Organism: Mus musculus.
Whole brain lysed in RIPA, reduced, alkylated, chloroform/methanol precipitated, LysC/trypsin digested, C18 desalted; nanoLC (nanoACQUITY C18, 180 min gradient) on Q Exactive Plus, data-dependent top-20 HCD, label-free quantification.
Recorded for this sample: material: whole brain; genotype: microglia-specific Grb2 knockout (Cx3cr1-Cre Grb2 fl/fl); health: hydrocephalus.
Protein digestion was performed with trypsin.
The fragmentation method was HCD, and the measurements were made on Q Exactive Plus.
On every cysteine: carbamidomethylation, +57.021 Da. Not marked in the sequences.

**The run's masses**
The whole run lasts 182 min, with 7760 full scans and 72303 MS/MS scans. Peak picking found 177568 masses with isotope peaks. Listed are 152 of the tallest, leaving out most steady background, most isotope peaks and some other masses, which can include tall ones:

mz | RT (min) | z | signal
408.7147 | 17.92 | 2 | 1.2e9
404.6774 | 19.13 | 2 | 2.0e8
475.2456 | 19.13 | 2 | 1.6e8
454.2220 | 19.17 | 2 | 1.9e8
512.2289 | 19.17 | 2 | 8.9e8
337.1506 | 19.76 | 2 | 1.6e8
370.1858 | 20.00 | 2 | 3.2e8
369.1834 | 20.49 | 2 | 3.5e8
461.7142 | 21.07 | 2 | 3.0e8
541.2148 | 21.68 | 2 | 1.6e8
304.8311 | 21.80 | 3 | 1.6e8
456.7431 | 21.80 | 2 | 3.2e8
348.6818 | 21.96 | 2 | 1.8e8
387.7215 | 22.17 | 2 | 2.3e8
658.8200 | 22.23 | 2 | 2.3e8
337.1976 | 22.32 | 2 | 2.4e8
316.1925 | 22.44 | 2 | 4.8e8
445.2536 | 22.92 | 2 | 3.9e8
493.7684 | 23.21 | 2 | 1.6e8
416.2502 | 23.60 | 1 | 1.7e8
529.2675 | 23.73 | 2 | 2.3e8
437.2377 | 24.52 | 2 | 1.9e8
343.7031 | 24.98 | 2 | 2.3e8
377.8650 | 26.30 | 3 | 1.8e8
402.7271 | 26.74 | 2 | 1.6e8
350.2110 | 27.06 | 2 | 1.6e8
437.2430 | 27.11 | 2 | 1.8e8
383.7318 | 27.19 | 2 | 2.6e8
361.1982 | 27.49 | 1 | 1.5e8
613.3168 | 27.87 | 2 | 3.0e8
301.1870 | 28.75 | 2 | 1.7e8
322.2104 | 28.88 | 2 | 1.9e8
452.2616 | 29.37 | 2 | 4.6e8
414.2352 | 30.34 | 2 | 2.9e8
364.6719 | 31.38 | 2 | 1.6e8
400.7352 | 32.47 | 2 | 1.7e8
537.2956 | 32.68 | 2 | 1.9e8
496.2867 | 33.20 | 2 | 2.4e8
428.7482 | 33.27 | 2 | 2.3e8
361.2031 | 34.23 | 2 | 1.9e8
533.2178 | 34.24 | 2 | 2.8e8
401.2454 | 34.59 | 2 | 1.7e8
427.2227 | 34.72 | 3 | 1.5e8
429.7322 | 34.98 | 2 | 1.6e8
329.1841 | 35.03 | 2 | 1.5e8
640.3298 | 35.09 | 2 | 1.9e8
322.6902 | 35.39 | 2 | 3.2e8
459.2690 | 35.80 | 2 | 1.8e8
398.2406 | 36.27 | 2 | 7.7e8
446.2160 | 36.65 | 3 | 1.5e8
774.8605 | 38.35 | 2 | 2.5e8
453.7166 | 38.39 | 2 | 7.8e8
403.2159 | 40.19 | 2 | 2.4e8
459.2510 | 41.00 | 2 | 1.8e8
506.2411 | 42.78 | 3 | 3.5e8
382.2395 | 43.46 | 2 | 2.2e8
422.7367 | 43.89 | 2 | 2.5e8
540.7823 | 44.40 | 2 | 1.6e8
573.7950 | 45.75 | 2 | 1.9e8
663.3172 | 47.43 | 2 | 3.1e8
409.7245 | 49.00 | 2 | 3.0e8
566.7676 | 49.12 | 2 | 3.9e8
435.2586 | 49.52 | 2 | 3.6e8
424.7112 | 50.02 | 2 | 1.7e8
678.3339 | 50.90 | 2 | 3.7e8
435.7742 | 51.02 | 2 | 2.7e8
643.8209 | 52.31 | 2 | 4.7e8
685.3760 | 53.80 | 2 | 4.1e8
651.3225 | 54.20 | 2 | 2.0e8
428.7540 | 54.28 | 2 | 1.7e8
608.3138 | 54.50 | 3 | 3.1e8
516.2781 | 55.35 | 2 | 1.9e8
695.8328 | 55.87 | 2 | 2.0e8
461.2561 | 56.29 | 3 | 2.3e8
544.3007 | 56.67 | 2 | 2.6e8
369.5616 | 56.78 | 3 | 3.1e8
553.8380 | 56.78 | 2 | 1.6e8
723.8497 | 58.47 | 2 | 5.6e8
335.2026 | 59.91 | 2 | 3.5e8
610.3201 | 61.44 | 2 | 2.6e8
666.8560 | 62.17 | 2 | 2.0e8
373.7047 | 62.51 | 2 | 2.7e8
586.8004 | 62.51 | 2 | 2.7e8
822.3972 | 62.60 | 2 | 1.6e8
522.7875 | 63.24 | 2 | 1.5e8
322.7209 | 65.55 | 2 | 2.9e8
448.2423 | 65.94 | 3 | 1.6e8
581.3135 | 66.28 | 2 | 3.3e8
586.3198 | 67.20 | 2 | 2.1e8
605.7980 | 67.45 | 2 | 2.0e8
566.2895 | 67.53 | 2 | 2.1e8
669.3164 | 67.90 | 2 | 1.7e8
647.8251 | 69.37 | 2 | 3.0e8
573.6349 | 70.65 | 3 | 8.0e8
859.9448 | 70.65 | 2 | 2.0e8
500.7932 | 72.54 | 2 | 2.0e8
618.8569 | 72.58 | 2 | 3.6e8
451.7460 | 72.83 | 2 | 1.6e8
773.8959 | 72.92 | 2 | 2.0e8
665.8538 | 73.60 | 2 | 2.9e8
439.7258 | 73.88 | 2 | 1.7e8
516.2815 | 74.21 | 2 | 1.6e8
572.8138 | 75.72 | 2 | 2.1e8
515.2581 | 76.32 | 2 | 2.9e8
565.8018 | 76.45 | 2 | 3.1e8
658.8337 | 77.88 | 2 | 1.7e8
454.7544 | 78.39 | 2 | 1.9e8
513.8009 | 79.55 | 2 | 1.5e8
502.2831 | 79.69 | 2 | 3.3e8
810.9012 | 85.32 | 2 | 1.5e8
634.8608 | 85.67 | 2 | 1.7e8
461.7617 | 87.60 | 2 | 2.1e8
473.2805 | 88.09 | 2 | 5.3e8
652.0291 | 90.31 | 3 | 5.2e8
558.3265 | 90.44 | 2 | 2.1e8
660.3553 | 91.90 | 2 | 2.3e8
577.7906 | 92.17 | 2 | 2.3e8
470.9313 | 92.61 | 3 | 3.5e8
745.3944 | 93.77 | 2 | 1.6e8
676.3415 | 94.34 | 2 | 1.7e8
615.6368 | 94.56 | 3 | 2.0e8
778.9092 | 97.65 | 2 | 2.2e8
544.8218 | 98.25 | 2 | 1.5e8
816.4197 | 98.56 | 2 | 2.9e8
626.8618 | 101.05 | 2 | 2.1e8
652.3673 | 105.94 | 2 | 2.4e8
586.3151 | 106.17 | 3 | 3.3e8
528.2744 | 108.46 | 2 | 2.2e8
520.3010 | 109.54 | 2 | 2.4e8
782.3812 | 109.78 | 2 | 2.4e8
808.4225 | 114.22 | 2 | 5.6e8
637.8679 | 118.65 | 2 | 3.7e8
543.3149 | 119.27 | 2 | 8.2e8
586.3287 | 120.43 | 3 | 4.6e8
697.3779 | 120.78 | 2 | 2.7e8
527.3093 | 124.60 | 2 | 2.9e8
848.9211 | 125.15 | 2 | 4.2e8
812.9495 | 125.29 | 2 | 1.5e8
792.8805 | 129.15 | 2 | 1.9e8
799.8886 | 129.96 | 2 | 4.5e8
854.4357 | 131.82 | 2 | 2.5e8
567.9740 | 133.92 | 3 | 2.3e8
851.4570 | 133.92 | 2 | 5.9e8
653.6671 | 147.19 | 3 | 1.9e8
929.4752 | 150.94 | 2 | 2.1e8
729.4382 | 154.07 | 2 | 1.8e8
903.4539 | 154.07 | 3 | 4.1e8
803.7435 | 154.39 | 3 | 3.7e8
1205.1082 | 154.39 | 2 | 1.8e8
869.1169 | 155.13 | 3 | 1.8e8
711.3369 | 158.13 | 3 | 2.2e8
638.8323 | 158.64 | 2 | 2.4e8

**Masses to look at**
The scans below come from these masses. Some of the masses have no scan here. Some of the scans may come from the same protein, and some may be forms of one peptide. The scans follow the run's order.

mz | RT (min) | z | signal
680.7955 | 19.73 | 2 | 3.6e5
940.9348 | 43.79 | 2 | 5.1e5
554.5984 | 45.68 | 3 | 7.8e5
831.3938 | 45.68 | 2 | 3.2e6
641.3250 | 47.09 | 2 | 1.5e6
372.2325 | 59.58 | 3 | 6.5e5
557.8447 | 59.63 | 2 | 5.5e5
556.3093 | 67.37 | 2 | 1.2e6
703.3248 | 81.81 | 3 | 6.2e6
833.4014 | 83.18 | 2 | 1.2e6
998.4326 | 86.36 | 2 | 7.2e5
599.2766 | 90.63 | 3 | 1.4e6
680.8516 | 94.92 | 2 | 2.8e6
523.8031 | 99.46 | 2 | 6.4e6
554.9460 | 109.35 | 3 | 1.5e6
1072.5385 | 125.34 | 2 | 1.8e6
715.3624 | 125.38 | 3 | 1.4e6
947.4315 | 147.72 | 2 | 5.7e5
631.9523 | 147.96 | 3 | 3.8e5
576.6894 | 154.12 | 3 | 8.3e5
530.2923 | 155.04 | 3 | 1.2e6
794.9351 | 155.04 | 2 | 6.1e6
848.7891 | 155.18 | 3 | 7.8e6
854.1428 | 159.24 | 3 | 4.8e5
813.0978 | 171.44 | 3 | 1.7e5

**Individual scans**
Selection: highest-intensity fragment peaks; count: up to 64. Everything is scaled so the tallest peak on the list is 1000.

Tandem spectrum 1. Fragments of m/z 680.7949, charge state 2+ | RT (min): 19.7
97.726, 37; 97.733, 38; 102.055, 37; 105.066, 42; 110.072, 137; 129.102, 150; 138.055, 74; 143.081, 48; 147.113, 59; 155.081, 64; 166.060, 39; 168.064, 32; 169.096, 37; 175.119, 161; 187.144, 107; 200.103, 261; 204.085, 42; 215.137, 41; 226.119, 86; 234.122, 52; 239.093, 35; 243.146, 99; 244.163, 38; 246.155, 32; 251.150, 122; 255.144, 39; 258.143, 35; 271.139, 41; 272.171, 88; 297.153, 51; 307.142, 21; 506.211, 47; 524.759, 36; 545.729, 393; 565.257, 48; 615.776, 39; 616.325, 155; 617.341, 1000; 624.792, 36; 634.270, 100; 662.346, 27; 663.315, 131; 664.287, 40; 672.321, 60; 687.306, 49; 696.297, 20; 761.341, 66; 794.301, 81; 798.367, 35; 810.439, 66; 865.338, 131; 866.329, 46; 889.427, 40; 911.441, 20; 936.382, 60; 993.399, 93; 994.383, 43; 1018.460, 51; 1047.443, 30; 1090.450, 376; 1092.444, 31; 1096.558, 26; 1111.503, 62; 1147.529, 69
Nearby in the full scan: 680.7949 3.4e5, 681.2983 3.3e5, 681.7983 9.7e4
Peptide call: AAGAPGAACGAGCNR (0.99)
Protein: Protein phosphatase 1 regulatory subunit (Ppp1r3d, A2AJW4)
Assigned peaks: {"545.729": "y11++", "1090.450": "y11", "200.103": "b3", "175.119": "y1", "865.338": "y8", "634.270": "y6", "243.146": "a4", "993.399": "y10", "226.119": "internal GAP", "794.301": "y7", "936.382": "y9", "297.153": "internal AGAP", "143.081": "b2", "506.211": "y4", "271.139": "b4"}

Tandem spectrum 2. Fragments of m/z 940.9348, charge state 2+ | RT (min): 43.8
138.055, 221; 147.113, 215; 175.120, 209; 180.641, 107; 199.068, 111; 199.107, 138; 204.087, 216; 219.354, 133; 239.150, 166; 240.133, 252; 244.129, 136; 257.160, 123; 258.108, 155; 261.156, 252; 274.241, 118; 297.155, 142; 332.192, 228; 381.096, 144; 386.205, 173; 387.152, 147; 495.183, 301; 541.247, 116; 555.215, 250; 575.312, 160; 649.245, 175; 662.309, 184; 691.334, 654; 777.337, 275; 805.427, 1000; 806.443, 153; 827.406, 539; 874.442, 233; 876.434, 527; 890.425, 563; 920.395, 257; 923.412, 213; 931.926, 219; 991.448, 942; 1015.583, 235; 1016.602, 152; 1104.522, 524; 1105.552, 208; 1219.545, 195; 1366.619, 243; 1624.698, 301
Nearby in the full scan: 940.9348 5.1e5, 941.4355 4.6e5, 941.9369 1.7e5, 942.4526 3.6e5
Peptide call: KQEEFDIANN(+0.98)GSSQANK (0.98)
Protein: Tripeptidyl-peptidase 2 (Tpp2, Q64514)
Assigned peaks: {"991.448": "y10", "691.334": "y7", "890.425": "b7", "1104.522": "y11", "1624.698": "y15", "777.337": "b6", "920.395": "y9", "240.133": "b2-NH3", "261.156": "y2", "1366.619": "y13", "332.192": "y3", "931.926": "precursor-H2O++", "147.113": "y1", "1219.545": "y12", "662.309": "b5", "386.205": "b3", "239.150": "b2-H2O", "258.108": "internal QE", "387.152": "internal QEE", "244.129": "y2-NH3", "257.160": "b2"}

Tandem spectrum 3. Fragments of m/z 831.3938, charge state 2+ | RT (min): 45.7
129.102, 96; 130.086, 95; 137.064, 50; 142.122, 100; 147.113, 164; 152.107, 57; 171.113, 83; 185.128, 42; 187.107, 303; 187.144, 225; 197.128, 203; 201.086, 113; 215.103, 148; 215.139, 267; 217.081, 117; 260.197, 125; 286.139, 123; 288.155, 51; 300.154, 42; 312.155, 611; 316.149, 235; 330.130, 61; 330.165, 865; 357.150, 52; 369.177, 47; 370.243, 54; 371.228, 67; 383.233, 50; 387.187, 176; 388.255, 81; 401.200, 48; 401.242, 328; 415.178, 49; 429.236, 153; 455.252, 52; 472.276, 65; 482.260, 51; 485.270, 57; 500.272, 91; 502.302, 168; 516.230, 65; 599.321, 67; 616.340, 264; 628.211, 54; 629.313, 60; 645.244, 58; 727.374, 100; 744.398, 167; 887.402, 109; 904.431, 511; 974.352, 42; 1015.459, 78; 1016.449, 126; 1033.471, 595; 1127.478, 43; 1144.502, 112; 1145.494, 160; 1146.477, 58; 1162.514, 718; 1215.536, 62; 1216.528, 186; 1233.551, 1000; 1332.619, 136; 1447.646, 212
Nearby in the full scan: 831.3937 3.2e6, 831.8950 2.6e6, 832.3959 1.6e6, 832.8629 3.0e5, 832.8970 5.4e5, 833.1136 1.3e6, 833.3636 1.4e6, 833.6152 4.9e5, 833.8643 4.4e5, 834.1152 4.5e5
Peptide call: LTDVAEECQNNQLK (0.99)
Protein: 1-phosphatidylinositol 4,5-bisphosphate phosphodiesterase beta-1 (Plcb1, Q9Z1B3)
Assigned peaks: {"1233.551": "y10", "330.165": "b3", "1162.514": "y9", "312.155": "b3-H2O", "1033.471": "y8", "904.431": "y7", "401.242": "a4", "187.107": "internal DV-CO", "215.139": "b2", "616.340": "y5", "316.149": "internal TDV", "187.144": "a2", "1447.646": "y12", "197.128": "b2-H2O", "1216.528": "y10-NH3", "387.187": "internal TDVA", "502.302": "y4", "744.398": "y6", "147.113": "y1", "1145.494": "y9-NH3", "429.236": "b4", "215.103": "internal DV", "1332.619": "y11", "1016.449": "y8-NH3", "260.197": "y2", "286.139": "internal DVA", "217.081": "internal TD", "201.086": "internal AE", "1144.502": "y9-H2O", "887.402": "y7-NH3", "727.374": "y6-NH3", "129.102": "y1-H2O", "130.086": "y1-NH3", "500.272": "b5", "171.113": "internal VA", "388.255": "y3", "1015.459": "y8-H2O", "371.228": "y3-NH3", "472.276": "a5", "1215.536": "y10-H2O", "330.130": "internal AEE", "629.313": "b6", "485.270": "y4-NH3", "370.243": "y3-H2O", "357.150": "internal QNN", "482.260": "b5-H2O", "300.154": "internal VAE"}

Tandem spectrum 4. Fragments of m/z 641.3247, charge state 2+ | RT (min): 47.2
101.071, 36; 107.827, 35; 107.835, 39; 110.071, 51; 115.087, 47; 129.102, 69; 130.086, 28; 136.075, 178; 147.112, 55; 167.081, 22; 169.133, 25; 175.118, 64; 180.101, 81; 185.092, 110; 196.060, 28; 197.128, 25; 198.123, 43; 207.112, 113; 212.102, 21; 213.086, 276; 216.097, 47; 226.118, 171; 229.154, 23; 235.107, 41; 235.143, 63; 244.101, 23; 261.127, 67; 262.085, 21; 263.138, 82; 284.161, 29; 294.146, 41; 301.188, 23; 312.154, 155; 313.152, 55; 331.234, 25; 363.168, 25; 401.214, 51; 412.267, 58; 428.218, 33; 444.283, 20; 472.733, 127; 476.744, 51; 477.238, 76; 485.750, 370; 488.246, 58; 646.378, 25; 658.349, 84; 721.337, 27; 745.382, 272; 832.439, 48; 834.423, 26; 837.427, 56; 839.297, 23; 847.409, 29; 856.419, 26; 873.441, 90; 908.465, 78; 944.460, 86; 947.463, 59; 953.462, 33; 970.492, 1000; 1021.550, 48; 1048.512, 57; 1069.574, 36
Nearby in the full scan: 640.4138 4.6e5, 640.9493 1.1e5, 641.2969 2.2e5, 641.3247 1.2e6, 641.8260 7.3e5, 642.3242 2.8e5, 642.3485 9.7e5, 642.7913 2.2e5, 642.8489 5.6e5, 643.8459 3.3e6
Peptide call: DPVPQSGLSPER (0.99)
Protein: Probable proton-coupled zinc antiporter SLC30A3 (Slc30a3, P97441)
Assigned peaks: {"970.492": "y9", "485.750": "y9++", "213.086": "b2", "745.382": "y7", "226.118": "internal PQ", "312.154": "b3", "185.092": "a2", "873.441": "y8", "658.349": "y6", "477.238": "y9-NH3++", "175.118": "y1", "488.246": "y4", "313.152": "internal PQS", "476.744": "y9-H2O++", "401.214": "y3", "216.097": "internal QS", "198.123": "internal PQ-CO", "294.146": "b3-H2O", "101.071": "imm(Q)", "953.462": "y9-NH3", "428.218": "y8-H2O++", "284.161": "a3", "856.419": "y8-NH3", "197.128": "internal PV", "169.133": "internal PV-CO"}

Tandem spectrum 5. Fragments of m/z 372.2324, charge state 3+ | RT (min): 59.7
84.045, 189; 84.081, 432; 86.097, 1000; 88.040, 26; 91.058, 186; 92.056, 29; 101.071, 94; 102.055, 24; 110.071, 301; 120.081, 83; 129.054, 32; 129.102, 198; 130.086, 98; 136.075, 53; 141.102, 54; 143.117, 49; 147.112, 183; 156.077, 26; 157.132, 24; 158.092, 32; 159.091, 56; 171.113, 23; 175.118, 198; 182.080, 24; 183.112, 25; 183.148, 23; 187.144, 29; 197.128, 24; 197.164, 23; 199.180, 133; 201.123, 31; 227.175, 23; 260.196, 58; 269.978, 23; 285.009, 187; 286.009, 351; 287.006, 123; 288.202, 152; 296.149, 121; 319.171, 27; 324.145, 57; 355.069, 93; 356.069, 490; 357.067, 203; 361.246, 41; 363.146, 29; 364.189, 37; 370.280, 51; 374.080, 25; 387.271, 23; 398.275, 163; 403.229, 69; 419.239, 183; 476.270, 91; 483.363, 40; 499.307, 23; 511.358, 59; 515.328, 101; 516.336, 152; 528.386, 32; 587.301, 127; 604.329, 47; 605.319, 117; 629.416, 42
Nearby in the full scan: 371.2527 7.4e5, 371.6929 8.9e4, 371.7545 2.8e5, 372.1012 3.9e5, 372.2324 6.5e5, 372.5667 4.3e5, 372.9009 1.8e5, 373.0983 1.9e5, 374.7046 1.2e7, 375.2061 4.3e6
Peptide call: KVLGLQDTIK (0.99)
Protein: Paralemmin-1 (Palm, Q9Z0P4)
Assigned peaks: {"86.097": "imm(L/I)", "84.081": "imm(K-NH3)", "129.102": "y1-H2O", "84.045": "imm(Q-NH3)", "147.112": "y1", "419.239": "b8-H2O++", "398.275": "b4", "587.301": "y5-NH3", "130.086": "y1-NH3", "101.071": "imm(Q)", "476.270": "y4", "511.358": "b5", "260.196": "y2", "370.280": "a4", "604.329": "y5", "361.246": "y3", "483.363": "a5", "88.040": "imm(D)"}

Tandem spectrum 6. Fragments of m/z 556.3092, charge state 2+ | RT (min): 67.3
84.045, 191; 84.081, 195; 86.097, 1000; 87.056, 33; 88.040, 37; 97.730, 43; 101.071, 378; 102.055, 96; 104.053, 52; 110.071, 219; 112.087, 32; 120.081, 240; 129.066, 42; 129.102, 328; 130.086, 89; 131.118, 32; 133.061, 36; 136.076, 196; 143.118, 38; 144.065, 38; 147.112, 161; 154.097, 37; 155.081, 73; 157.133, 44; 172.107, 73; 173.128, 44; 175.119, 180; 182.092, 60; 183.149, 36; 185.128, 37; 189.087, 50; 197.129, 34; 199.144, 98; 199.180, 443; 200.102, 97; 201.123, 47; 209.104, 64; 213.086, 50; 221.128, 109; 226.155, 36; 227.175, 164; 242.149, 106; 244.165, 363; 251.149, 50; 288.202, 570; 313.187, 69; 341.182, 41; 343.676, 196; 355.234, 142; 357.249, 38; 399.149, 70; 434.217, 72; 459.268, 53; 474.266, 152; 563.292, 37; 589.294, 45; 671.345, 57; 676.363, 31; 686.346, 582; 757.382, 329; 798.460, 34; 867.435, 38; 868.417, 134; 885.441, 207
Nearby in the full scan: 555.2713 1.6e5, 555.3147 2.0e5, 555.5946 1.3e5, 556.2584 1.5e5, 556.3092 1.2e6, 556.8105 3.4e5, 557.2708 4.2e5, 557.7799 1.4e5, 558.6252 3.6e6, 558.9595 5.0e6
Peptide call: LLQAPDADLR (0.99)
Protein: VPS10 domain-containing receptor SorCS1 (Sorcs1, Q9JLC4)
Assigned peaks: {"86.097": "imm(L/I)", "686.346": "y6", "288.202": "y2", "199.180": "a2", "101.071": "imm(Q)", "757.382": "y7", "885.441": "y8", "343.676": "y6++", "84.045": "imm(Q-NH3)", "175.119": "y1", "227.175": "b2", "474.266": "y4", "355.234": "b3", "868.417": "y8-NH3", "242.149": "internal LQ", "200.102": "internal QA", "172.107": "internal QA-CO", "434.217": "y8-H2O++", "399.149": "internal PDAD", "313.187": "internal LQA", "213.086": "internal PD", "589.294": "y5", "867.435": "y8-H2O", "88.040": "imm(D)", "112.087": "imm(R-NH3)"}

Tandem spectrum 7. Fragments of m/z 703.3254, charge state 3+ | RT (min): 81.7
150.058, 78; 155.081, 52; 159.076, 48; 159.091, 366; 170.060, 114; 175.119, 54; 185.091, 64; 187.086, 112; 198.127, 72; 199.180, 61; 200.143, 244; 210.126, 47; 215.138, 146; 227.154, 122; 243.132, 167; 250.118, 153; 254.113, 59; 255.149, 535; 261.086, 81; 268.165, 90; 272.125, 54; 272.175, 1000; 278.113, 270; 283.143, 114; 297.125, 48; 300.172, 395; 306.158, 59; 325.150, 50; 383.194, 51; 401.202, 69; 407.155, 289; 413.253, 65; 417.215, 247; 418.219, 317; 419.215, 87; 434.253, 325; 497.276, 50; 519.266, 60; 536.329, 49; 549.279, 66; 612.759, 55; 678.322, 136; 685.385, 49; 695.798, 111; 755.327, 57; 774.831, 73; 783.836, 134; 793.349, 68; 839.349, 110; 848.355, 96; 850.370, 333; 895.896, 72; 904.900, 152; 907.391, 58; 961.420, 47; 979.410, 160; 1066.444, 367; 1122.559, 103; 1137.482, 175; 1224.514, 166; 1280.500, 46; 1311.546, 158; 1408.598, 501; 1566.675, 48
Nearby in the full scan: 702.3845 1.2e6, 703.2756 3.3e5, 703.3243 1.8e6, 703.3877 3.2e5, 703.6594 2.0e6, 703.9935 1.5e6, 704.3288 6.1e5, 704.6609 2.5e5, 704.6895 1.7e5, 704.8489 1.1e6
Peptide call: WLLEGTPSSASEGDEDMRK (0.99)
Protein: Paralemmin-1 (Palm, Q9Z0P4)
Assigned peaks: {"272.175": "a2", "1408.598": "y13", "300.172": "b2", "1066.444": "y9", "159.091": "imm(W)", "850.370": "y7", "434.253": "y3", "1137.482": "y10", "243.132": "internal LE", "1224.514": "y11", "979.410": "y8", "1311.546": "y12", "904.900": "y17++", "215.138": "internal LE-CO", "678.322": "y5", "783.836": "y15++", "695.798": "y13-H2O++", "839.349": "y16-H2O++", "848.355": "y16++", "774.831": "y15-H2O++", "895.896": "y17-H2O++", "401.202": "internal LEGT", "793.349": "y6", "549.279": "y4", "413.253": "b3", "185.091": "internal PS", "254.113": "internal PSS-H2O", "755.327": "y14++", "612.759": "y11++", "272.125": "internal PSS", "1566.675": "y15", "159.076": "internal GT"}

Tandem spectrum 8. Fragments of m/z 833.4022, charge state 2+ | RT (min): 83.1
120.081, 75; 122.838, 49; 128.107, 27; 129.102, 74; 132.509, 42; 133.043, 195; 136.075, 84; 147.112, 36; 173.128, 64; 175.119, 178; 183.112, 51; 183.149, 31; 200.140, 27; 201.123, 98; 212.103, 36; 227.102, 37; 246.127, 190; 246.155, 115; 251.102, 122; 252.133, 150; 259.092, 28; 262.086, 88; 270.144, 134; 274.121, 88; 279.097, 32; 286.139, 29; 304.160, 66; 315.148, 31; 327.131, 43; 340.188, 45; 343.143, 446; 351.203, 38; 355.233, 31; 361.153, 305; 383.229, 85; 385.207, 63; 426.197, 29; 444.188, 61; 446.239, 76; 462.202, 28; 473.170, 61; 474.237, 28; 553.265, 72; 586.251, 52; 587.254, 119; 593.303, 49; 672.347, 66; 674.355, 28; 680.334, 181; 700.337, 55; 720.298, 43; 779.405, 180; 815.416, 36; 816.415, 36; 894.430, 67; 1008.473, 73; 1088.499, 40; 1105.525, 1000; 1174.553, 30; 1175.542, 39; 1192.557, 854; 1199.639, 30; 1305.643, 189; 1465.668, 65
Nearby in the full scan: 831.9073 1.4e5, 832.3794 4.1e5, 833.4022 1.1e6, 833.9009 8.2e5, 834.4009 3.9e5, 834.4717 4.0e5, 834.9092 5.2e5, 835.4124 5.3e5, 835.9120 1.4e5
Peptide call: VTCISPNDVSFAEAR (0.99)
Protein: Tubulin-specific chaperone D (Tbcd, Q8BYA0)
Assigned peaks: {"1105.525": "y10", "1192.557": "y11", "343.143": "b3-H2O", "361.153": "b3", "133.043": "imm(C(cam))", "246.127": "internal CI-CO", "1305.643": "y12", "680.334": "y6", "779.405": "y7", "175.119": "y1", "246.155": "y2", "201.123": "b2", "262.086": "internal TC", "274.121": "internal CI", "446.239": "y4", "120.081": "imm(F)", "1008.473": "y9", "553.265": "y10++", "894.430": "y8", "1465.668": "y13", "173.128": "a2", "183.112": "b2-H2O", "593.303": "y5", "327.131": "internal PND", "1088.499": "y10-NH3", "212.103": "internal PN", "1174.553": "y11-H2O", "426.197": "internal PNDV", "462.202": "internal TCIS", "474.237": "b4"}

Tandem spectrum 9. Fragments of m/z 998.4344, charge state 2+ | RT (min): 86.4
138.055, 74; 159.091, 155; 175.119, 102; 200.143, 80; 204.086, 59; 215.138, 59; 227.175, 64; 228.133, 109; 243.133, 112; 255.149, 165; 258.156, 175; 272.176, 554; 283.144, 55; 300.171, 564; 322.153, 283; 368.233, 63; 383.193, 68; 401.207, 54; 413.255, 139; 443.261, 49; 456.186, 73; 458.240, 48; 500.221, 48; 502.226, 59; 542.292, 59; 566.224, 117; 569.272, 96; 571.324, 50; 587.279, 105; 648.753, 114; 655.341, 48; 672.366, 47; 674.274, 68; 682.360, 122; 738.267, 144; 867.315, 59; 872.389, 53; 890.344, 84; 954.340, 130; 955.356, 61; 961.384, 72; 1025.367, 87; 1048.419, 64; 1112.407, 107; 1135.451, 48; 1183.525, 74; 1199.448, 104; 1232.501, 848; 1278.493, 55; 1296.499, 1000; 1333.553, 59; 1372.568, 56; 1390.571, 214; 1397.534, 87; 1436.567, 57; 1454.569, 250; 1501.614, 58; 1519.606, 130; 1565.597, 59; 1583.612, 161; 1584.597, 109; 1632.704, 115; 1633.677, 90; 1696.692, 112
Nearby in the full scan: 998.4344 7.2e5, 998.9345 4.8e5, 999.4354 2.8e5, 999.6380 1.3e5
Against scan 7, the neutral mass is about 112.10 Da lighter. Shared peaks include scan 7's b2 and b3. Shifted by that mass: that scan's y3 to 322.153 (y2 here), y5 to 566.224 (y4 here), y7 to 738.267 (y6 here), y8 to 867.315 (y7 here), y9 to 954.340 (y8 here).
Peptide call: WLLEGTPSSASEGDEDM(+15.99)R (0.99)
Protein: Paralemmin-1 (Palm, Q9Z0P4)
Assigned peaks: {"1296.499": "y12", "1232.501": "y12-CH4SO", "300.171": "b2", "272.176": "a2", "322.153": "y2", "1454.569": "y14", "1390.571": "y14-CH4SO", "258.156": "y2-CH4SO", "1583.612": "y15", "159.091": "imm(W)", "738.267": "y6", "413.255": "b3", "1519.606": "y15-CH4SO", "954.340": "y8", "682.360": "b6-H2O", "566.224": "y4", "1632.704": "y16-CH4SO", "648.753": "y12++", "1696.692": "y16", "243.133": "internal LE", "1112.407": "y10", "1199.448": "y11", "175.119": "y1", "1397.534": "y13", "890.344": "y8-CH4SO", "961.384": "y9-CH4SO", "674.274": "y6-CH4SO", "227.175": "internal LL", "1048.419": "y10-CH4SO", "215.138": "internal LE-CO", "502.226": "y4-CH4SO", "1565.597": "y15-H2O", "1333.553": "y13-CH4SO", "542.292": "b4", "867.315": "y7", "1436.567": "y14-H2O", "1278.493": "y12-H2O", "1135.451": "y11-CH4SO"}

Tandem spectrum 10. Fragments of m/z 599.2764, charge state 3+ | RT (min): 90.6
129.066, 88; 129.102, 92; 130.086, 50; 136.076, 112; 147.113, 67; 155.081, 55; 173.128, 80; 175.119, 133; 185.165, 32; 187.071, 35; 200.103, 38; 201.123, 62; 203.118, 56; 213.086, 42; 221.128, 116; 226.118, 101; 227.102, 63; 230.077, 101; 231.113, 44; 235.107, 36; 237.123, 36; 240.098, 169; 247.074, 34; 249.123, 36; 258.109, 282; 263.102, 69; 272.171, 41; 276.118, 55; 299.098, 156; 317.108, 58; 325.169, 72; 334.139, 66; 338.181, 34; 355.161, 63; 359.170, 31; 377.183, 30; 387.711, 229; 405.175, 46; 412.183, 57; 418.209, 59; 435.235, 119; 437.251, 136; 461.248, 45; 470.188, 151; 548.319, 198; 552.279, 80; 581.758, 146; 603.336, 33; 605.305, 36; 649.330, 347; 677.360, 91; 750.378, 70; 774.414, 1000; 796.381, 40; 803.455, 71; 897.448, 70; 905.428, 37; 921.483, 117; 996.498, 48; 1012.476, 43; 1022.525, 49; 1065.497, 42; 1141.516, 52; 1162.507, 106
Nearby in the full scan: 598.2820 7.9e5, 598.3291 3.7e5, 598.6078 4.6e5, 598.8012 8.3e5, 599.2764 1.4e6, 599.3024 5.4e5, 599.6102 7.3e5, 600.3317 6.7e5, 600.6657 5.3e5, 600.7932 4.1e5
Peptide call: NDSIPQEDFTPDVYR (0.99)
Protein: 1-phosphatidylinositol 4,5-bisphosphate phosphodiesterase beta-1 (Plcb1, Q9Z1B3)
Assigned peaks: {"649.330": "y5", "299.098": "b3-H2O", "470.188": "internal PQED", "437.251": "y3", "175.119": "y1", "136.076": "imm(Y)", "230.077": "b2", "552.279": "y4", "325.169": "y5++", "750.378": "y6", "897.448": "y7", "355.161": "internal PQE", "317.108": "b3", "412.183": "b4-H2O", "1141.516": "y9", "1012.476": "y8", "338.181": "y2"}

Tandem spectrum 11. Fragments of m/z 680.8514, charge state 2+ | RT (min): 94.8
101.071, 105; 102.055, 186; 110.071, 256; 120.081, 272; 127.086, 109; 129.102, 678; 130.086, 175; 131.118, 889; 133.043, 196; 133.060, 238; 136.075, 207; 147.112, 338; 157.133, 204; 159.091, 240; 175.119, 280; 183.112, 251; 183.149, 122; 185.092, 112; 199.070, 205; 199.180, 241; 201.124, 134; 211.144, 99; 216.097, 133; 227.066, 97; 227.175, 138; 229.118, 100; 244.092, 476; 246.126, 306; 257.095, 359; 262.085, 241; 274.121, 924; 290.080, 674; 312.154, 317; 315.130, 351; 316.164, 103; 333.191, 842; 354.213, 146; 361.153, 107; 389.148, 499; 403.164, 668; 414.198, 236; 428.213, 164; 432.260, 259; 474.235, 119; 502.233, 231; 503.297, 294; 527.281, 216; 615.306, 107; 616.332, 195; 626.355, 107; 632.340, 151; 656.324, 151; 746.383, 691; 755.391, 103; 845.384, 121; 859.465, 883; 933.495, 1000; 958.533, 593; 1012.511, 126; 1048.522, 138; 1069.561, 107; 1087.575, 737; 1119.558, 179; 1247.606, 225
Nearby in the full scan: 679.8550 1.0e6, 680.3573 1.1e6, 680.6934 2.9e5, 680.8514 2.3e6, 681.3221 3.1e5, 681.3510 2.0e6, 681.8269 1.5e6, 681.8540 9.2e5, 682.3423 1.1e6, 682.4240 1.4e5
Peptide call: ICEVINEAVWK (0.99)
Protein: Tripeptidyl-peptidase 2 (Tpp2, Q64514)
Assigned peaks: {"274.121": "b2", "859.465": "y7", "333.191": "y2", "1087.575": "y9", "746.383": "y6", "129.102": "y1-H2O", "290.080": "internal CE", "403.164": "b3", "958.533": "y8", "389.148": "internal CEV", "147.112": "y1", "246.126": "a2", "503.297": "y4", "432.260": "y3", "262.085": "internal CE-CO", "159.091": "imm(W)", "414.198": "internal NEAV", "502.233": "b4", "1247.606": "y10", "133.043": "imm(C(cam))", "102.055": "imm(E)", "130.086": "y1-NH3", "428.213": "internal INEA", "632.340": "y5", "201.124": "internal EV-CO", "474.235": "a4", "1069.561": "y9-H2O", "316.164": "y2-NH3", "229.118": "internal EV"}
Probable co-eluting peptide: DQADPQCLFLR/2 at m/z 681.83, with y1 175.119, b2 244.092, b3 315.130, y7 933.495, y8 1048.522, y9 1119.558

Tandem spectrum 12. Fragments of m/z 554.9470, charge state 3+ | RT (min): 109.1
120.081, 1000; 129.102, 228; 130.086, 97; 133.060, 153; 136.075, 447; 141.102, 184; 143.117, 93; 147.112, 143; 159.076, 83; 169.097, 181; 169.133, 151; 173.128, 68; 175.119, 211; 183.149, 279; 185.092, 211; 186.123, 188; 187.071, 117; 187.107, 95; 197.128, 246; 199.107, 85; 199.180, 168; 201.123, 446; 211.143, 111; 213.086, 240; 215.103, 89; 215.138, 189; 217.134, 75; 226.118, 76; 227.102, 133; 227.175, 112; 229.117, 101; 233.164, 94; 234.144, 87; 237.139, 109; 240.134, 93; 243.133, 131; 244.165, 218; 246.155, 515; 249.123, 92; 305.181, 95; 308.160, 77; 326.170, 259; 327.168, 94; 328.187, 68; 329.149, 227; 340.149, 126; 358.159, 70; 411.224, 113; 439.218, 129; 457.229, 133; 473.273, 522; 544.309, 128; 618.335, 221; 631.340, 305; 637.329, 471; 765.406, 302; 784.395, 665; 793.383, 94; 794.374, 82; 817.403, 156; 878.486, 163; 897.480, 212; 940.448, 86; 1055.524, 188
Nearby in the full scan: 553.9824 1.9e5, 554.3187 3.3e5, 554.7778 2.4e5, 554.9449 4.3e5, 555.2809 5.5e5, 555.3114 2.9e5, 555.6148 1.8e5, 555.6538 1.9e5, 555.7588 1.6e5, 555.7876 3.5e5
Peptide call: EIDVLEFGESAPAASK (0.99)
Protein: Paralemmin-1 (Palm, Q9Z0P4)
Assigned peaks: {"120.081": "imm(F)", "473.273": "y5", "631.340": "y7", "129.102": "y1-H2O", "215.138": "a2", "817.403": "y9", "147.112": "y1", "457.229": "b4", "243.133": "b2", "439.218": "b4-H2O", "544.309": "y6", "340.149": "b3-H2O", "237.139": "y5++", "130.086": "y1-NH3", "305.181": "y3", "327.168": "internal SAPA", "240.134": "internal APA", "234.144": "y2", "358.159": "b3", "328.187": "internal IDV"}

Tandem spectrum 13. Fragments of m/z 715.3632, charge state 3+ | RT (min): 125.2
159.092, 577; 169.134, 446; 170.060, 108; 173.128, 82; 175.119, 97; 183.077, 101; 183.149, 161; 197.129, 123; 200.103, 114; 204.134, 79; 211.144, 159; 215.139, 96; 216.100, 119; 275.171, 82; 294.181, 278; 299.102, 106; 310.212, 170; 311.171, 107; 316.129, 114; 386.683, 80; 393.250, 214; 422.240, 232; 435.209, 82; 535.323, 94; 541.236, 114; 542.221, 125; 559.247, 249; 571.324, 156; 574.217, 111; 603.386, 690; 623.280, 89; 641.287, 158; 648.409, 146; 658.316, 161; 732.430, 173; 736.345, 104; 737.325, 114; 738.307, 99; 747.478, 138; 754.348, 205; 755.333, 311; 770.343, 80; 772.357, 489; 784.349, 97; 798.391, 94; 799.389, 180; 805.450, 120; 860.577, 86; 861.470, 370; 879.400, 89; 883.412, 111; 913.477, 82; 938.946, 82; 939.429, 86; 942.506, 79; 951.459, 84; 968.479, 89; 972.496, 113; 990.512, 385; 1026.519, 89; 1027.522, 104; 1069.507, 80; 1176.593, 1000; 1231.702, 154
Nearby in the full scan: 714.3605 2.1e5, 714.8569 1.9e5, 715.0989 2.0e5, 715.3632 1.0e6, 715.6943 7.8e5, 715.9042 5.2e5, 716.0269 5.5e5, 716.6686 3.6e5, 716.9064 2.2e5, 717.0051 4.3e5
Peptide call: TSQGNAVNPVWEEEPIVFK (0.99)
Protein: 1-phosphatidylinositol 4,5-bisphosphate phosphodiesterase beta-1 (Plcb1, Q9Z1B3)
Assigned peaks: {"1176.593": "y9", "603.386": "y5", "159.092": "imm(W)", "772.357": "b8", "990.512": "y8", "861.470": "y7", "755.333": "b8-NH3", "294.181": "y2", "559.247": "b6", "393.250": "y3", "754.348": "b8-H2O", "732.430": "y6", "310.212": "internal PIV", "183.149": "internal PI-CO", "658.316": "b7", "211.144": "internal PI", "641.287": "b7-NH3", "542.221": "b6-NH3", "197.129": "y3++", "216.100": "internal SQ", "541.236": "b6-H2O", "316.129": "internal WE", "972.496": "y8-H2O", "574.217": "internal WEEE", "311.171": "internal VNP", "968.479": "b10", "951.459": "b10-NH3"}

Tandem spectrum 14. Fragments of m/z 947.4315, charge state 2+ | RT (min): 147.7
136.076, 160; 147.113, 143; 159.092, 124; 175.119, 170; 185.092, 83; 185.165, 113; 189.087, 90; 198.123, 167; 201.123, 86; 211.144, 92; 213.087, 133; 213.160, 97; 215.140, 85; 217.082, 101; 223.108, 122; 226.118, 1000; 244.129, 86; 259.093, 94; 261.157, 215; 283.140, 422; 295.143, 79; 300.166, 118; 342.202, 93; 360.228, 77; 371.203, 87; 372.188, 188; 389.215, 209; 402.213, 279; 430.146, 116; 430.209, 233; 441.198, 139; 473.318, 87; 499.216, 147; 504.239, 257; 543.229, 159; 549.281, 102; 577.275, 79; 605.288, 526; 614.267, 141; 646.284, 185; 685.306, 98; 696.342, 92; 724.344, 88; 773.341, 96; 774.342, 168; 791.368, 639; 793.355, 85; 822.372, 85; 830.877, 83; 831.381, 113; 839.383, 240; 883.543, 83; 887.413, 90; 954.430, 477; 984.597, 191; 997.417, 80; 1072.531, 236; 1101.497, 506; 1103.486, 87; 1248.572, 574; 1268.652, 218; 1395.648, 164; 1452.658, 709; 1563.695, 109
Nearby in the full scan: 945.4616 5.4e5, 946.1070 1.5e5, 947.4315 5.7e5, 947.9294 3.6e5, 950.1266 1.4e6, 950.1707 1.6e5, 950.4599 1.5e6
Peptide call: TDPQGFFFYWTDQNK (0.90)
Protein: 1-phosphatidylinositol 4,5-bisphosphate phosphodiesterase beta-1 (Plcb1, Q9Z1B3)
Assigned peaks: {"226.118": "internal PQ", "1452.658": "y11", "791.368": "y6", "1248.572": "y9", "605.288": "y5", "1101.497": "y8", "954.430": "y7", "283.140": "internal PQG", "504.239": "y4", "839.383": "y13++", "430.209": "internal PQGF", "261.157": "y2", "389.215": "y3", "372.188": "y3-NH3", "646.284": "b6", "774.342": "y6-NH3", "198.123": "internal PQ-CO", "1395.648": "y10", "136.076": "imm(Y)", "499.216": "b5", "147.113": "y1", "213.087": "internal DP", "159.092": "imm(W)", "831.381": "y13-NH3++ M+1", "1563.695": "y12-NH3", "217.082": "b2", "189.087": "a2", "724.344": "internal PQGFFF", "371.203": "y3-H2O", "1103.486": "b9", "244.129": "y2-NH3", "793.355": "b7", "185.092": "internal DP-CO", "830.877": "y13-NH3++", "295.143": "internal FF", "577.275": "internal PQGFF"}

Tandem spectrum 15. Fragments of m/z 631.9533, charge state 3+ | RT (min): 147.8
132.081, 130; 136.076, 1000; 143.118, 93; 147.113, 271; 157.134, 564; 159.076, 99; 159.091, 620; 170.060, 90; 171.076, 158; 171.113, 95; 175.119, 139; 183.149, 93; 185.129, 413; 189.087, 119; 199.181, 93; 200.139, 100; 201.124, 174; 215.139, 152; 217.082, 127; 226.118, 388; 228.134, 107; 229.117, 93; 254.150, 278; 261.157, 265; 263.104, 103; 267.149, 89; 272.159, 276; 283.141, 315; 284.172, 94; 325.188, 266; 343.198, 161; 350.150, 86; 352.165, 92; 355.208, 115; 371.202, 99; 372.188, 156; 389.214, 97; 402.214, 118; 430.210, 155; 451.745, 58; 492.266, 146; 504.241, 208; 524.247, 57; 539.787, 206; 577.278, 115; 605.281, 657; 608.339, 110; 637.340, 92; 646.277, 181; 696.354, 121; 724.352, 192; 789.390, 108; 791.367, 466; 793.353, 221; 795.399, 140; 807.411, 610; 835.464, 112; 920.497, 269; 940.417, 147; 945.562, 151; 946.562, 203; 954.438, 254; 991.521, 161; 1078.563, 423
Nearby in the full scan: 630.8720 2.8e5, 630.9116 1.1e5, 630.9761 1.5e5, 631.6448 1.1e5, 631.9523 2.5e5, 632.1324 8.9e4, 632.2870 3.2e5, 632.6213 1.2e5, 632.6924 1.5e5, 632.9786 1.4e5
Same neutral mass as scan 14, at another charge and at about the same time. Shared peaks include that scan's b7, y1, y2, y3, y4, y5, y6 and y7.
Peptide call: TDPQGFFFYWTDQNK (0.99)
Protein: 1-phosphatidylinositol 4,5-bisphosphate phosphodiesterase beta-1 (Plcb1, Q9Z1B3)
Assigned peaks: {"136.076": "imm(Y)", "605.281": "y5", "159.091": "imm(W)", "791.367": "y6", "283.141": "internal PQG", "147.113": "y1", "261.157": "y2", "954.438": "y7", "793.353": "b7", "504.241": "y4", "646.277": "b6", "372.188": "y3-NH3", "430.210": "internal PQGF", "940.417": "b8", "217.082": "b2", "189.087": "a2", "577.278": "internal PQGFF", "371.202": "y3-H2O", "389.214": "y3", "352.165": "internal GFF"}

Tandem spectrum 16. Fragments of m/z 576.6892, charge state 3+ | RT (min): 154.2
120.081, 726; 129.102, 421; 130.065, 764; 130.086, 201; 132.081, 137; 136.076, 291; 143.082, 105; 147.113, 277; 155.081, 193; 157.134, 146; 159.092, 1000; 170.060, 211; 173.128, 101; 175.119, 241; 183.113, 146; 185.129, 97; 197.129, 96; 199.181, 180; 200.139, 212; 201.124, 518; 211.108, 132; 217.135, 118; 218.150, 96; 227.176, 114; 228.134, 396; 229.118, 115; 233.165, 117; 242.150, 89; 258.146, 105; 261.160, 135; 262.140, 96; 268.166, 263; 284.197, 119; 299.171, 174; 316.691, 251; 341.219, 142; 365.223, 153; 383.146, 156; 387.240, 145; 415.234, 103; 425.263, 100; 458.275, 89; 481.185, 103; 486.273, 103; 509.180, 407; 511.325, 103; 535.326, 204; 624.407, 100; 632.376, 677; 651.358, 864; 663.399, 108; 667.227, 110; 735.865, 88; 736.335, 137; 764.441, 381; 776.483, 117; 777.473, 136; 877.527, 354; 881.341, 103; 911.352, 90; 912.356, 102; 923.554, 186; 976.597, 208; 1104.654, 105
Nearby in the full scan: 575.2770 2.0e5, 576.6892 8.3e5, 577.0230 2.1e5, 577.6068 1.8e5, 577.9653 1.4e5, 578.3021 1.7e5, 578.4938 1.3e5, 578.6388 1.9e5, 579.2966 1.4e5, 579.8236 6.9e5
Peptide call: VQLLGLQVLLPEHLR (0.99)
Protein: BMP/retinoic acid-inducible neural-specific protein 2 (Brinp2, Q6DFY8)
Assigned peaks: {"651.358": "y5", "228.134": "b2", "764.441": "y6", "877.527": "y7", "175.119": "y1", "200.139": "a2", "976.597": "y8", "299.171": "internal GLQ", "341.219": "b3", "777.473": "b14++", "211.108": "b2-NH3", "284.197": "internal LLG", "1104.654": "y9", "511.325": "b5", "425.263": "y3", "624.407": "b6"}

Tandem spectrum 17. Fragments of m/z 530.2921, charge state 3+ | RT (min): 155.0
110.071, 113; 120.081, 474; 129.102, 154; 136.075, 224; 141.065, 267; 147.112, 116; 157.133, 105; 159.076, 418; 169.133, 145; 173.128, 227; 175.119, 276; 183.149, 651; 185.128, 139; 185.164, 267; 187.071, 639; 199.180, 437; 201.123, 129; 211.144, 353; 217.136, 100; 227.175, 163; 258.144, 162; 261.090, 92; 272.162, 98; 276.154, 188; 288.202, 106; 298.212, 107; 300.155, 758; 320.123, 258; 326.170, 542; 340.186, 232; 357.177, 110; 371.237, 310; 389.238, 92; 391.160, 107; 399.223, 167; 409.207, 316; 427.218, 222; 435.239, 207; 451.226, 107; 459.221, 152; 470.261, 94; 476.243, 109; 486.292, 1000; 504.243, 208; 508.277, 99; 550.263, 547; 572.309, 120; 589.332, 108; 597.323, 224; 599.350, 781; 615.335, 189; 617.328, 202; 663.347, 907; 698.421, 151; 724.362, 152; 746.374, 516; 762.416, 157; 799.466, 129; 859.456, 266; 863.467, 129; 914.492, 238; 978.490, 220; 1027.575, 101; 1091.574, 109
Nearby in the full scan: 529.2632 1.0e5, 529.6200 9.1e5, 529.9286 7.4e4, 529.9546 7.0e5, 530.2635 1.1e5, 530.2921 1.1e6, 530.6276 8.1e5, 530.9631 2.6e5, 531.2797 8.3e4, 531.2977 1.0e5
Peptide call: LIFGDALLMEPLEK (0.99)
Protein: 1-phosphatidylinositol 4,5-bisphosphate phosphodiesterase beta-1 (Plcb1, Q9Z1B3)
Assigned peaks: {"486.292": "y4", "300.155": "internal DAL", "746.374": "y6", "120.081": "imm(F)", "199.180": "a2", "859.456": "y7", "320.123": "internal FGD", "340.186": "internal EPL", "597.323": "y5-H2O", "617.328": "b6", "615.335": "y5", "276.154": "y2", "227.175": "b2", "258.144": "y2-H2O", "129.102": "y1-H2O", "147.112": "y1", "357.177": "internal GDAL", "589.332": "a6", "391.160": "internal FGDA", "298.212": "internal ALL", "389.238": "y3"}

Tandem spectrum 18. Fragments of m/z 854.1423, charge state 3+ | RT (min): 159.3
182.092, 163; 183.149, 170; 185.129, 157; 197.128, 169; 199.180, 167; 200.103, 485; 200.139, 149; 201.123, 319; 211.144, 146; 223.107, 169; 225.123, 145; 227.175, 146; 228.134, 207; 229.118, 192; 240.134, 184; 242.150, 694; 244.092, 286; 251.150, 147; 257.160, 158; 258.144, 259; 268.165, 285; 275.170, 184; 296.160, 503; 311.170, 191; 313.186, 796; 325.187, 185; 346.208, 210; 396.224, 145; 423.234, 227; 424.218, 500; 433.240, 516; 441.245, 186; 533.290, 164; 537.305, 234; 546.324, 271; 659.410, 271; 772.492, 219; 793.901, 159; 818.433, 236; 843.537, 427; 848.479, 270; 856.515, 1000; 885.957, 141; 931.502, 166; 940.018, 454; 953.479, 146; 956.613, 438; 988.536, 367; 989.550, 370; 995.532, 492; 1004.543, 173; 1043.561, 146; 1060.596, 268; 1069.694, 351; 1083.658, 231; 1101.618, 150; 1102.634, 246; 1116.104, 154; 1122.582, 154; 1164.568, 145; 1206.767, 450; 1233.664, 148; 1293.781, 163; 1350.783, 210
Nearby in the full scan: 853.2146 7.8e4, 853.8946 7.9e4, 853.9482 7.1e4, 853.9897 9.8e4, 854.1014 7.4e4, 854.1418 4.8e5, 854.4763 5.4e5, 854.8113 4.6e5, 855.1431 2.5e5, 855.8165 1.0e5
Peptide call: QALQLQGDDANSLHLLALLLSAQK (0.99)
Protein: Tetratricopeptide repeat protein 7B (Ttc7b, E9Q6P5)
Assigned peaks: {"313.186": "b3", "242.150": "internal LQ", "433.240": "y4", "296.160": "b3-NH3", "424.218": "b4-NH3", "995.532": "y19-NH3++", "200.103": "b2", "940.018": "y18++", "1206.767": "y11", "956.613": "y9", "843.537": "y8", "1069.694": "y10", "201.123": "internal SL", "659.410": "y6", "546.324": "y5", "1060.596": "y20++", "258.144": "y2-NH3", "537.305": "b5-NH3", "423.234": "b4-H2O", "772.492": "y7", "346.208": "y3", "441.245": "b4", "275.170": "y2", "199.180": "internal LL-CO", "931.502": "y18-NH3++", "182.092": "b2-H2O", "793.901": "b15-H2O++", "257.160": "y2-H2O", "185.129": "internal AL", "1116.104": "y21-NH3++", "251.150": "internal LH", "227.175": "internal LL", "885.957": "b17-H2O++"}

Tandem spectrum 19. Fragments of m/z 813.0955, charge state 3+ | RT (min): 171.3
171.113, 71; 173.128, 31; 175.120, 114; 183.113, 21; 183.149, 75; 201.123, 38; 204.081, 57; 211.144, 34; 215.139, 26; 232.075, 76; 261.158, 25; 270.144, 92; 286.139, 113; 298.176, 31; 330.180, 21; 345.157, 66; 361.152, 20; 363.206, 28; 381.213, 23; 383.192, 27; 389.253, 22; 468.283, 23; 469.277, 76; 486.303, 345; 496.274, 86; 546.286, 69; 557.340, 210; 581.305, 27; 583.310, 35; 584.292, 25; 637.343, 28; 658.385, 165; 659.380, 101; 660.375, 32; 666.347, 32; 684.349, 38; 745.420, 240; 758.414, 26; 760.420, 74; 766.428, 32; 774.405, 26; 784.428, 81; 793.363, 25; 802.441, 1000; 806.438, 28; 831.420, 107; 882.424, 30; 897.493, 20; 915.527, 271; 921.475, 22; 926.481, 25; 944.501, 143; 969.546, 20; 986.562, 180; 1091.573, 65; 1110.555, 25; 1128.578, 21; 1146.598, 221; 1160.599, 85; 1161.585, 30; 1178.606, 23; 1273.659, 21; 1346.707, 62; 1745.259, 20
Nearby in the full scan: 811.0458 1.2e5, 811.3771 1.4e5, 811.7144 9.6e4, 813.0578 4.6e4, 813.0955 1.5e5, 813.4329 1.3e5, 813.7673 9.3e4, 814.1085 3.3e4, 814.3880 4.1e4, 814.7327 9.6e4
Peptide call: VADPISTFLFSICALGSTAPTLR (0.99)
Protein: Probable proton-coupled zinc antiporter SLC30A3 (Slc30a3, P97441)
Assigned peaks: {"802.441": "y8", "486.303": "y4", "915.527": "y9", "745.420": "y7", "1146.598": "y11", "557.340": "y5", "986.562": "y10", "658.385": "y6", "944.501": "b9", "175.120": "y1", "286.139": "b3", "831.420": "b8", "659.380": "internal PISTFL", "270.144": "internal TAP", "496.274": "b5", "1160.599": "b11-H2O", "784.428": "y8-H2O", "469.277": "y4-NH3", "232.075": "internal CA", "183.149": "internal PI-CO", "171.113": "b2", "345.157": "internal ICA", "1091.573": "b10", "1346.707": "y13", "204.081": "internal CA-CO", "684.349": "b7", "201.123": "internal IS", "583.310": "b6", "211.144": "internal PI", "666.347": "b7-H2O", "173.128": "internal IS-CO", "298.176": "internal PIS", "383.192": "b4", "215.139": "internal TL", "261.158": "internal FL", "1178.606": "b11", "468.283": "a5", "389.253": "y3", "183.113": "internal IS-H2O", "1128.578": "y11-H2O", "969.546": "y10-NH3", "361.152": "internal SIC"}

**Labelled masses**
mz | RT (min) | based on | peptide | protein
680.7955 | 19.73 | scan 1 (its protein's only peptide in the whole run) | AAGAPGAACGAGCNR | Ppp1r3d (rests on one peptide)
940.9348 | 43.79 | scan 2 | KQEEFDIANN(+0.98)GSSQANK | Tpp2
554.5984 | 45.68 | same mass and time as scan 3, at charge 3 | LTDVAEECQNNQLK | Plcb1
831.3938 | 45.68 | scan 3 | LTDVAEECQNNQLK | Plcb1
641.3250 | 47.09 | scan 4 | DPVPQSGLSPER | Slc30a3
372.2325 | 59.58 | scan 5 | KVLGLQDTIK | Palm
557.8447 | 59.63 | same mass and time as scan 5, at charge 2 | KVLGLQDTIK | Palm
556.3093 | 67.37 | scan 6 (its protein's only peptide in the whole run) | LLQAPDADLR | Sorcs1 (rests on one peptide)
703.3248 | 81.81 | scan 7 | WLLEGTPSSASEGDEDMRK | Palm
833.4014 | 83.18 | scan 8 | VTCISPNDVSFAEAR | Tbcd
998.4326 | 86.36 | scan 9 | WLLEGTPSSASEGDEDM(+15.99)R | Palm
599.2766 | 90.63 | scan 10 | NDSIPQEDFTPDVYR | Plcb1
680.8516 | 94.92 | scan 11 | ICEVINEAVWK | Tpp2
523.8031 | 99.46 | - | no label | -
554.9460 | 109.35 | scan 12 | EIDVLEFGESAPAASK | Palm
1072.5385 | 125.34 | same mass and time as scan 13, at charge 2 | TSQGNAVNPVWEEEPIVFK | Plcb1
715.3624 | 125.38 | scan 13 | TSQGNAVNPVWEEEPIVFK | Plcb1
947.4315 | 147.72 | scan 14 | TDPQGFFFYWTDQNK | Plcb1
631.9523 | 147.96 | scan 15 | TDPQGFFFYWTDQNK | Plcb1
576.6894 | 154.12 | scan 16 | VQLLGLQVLLPEHLR | Brinp2
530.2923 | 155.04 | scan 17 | LIFGDALLMEPLEK | Plcb1
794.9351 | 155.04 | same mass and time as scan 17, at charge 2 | LIFGDALLMEPLEK | Plcb1
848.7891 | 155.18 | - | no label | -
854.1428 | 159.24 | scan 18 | QALQLQGDDANSLHLLALLLSAQK | Ttc7b
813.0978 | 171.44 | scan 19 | VADPISTFLFSICALGSTAPTLR | Slc30a3

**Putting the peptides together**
- Scans 2 and 11: 2 peptides of Tripeptidyl-peptidase 2 (Tpp2, Q64514). These scans cover residues 152-168 and 341-351 of its 1262 residues.
- Scans 3, 10, 13, 14, 15 and 17: 5 peptides of 1-phosphatidylinositol 4,5-bisphosphate phosphodiesterase beta-1 (Plcb1, Q9Z1B3). These scans cover residues 45-59, 199-213, 430-443, 717-735 and 1042-1055 of its 1216 residues.
- Scans 4 and 19: 2 peptides of Probable proton-coupled zinc antiporter SLC30A3 (Slc30a3, P97441). These scans cover residues 58-69 and 264-286 of its 388 residues.
- Scans 5, 7, 9 and 12: 4 peptides of Paralemmin-1 (Palm, Q9Z0P4). These scans cover residues 54-72, 94-109 and 315-324 of its 383 residues.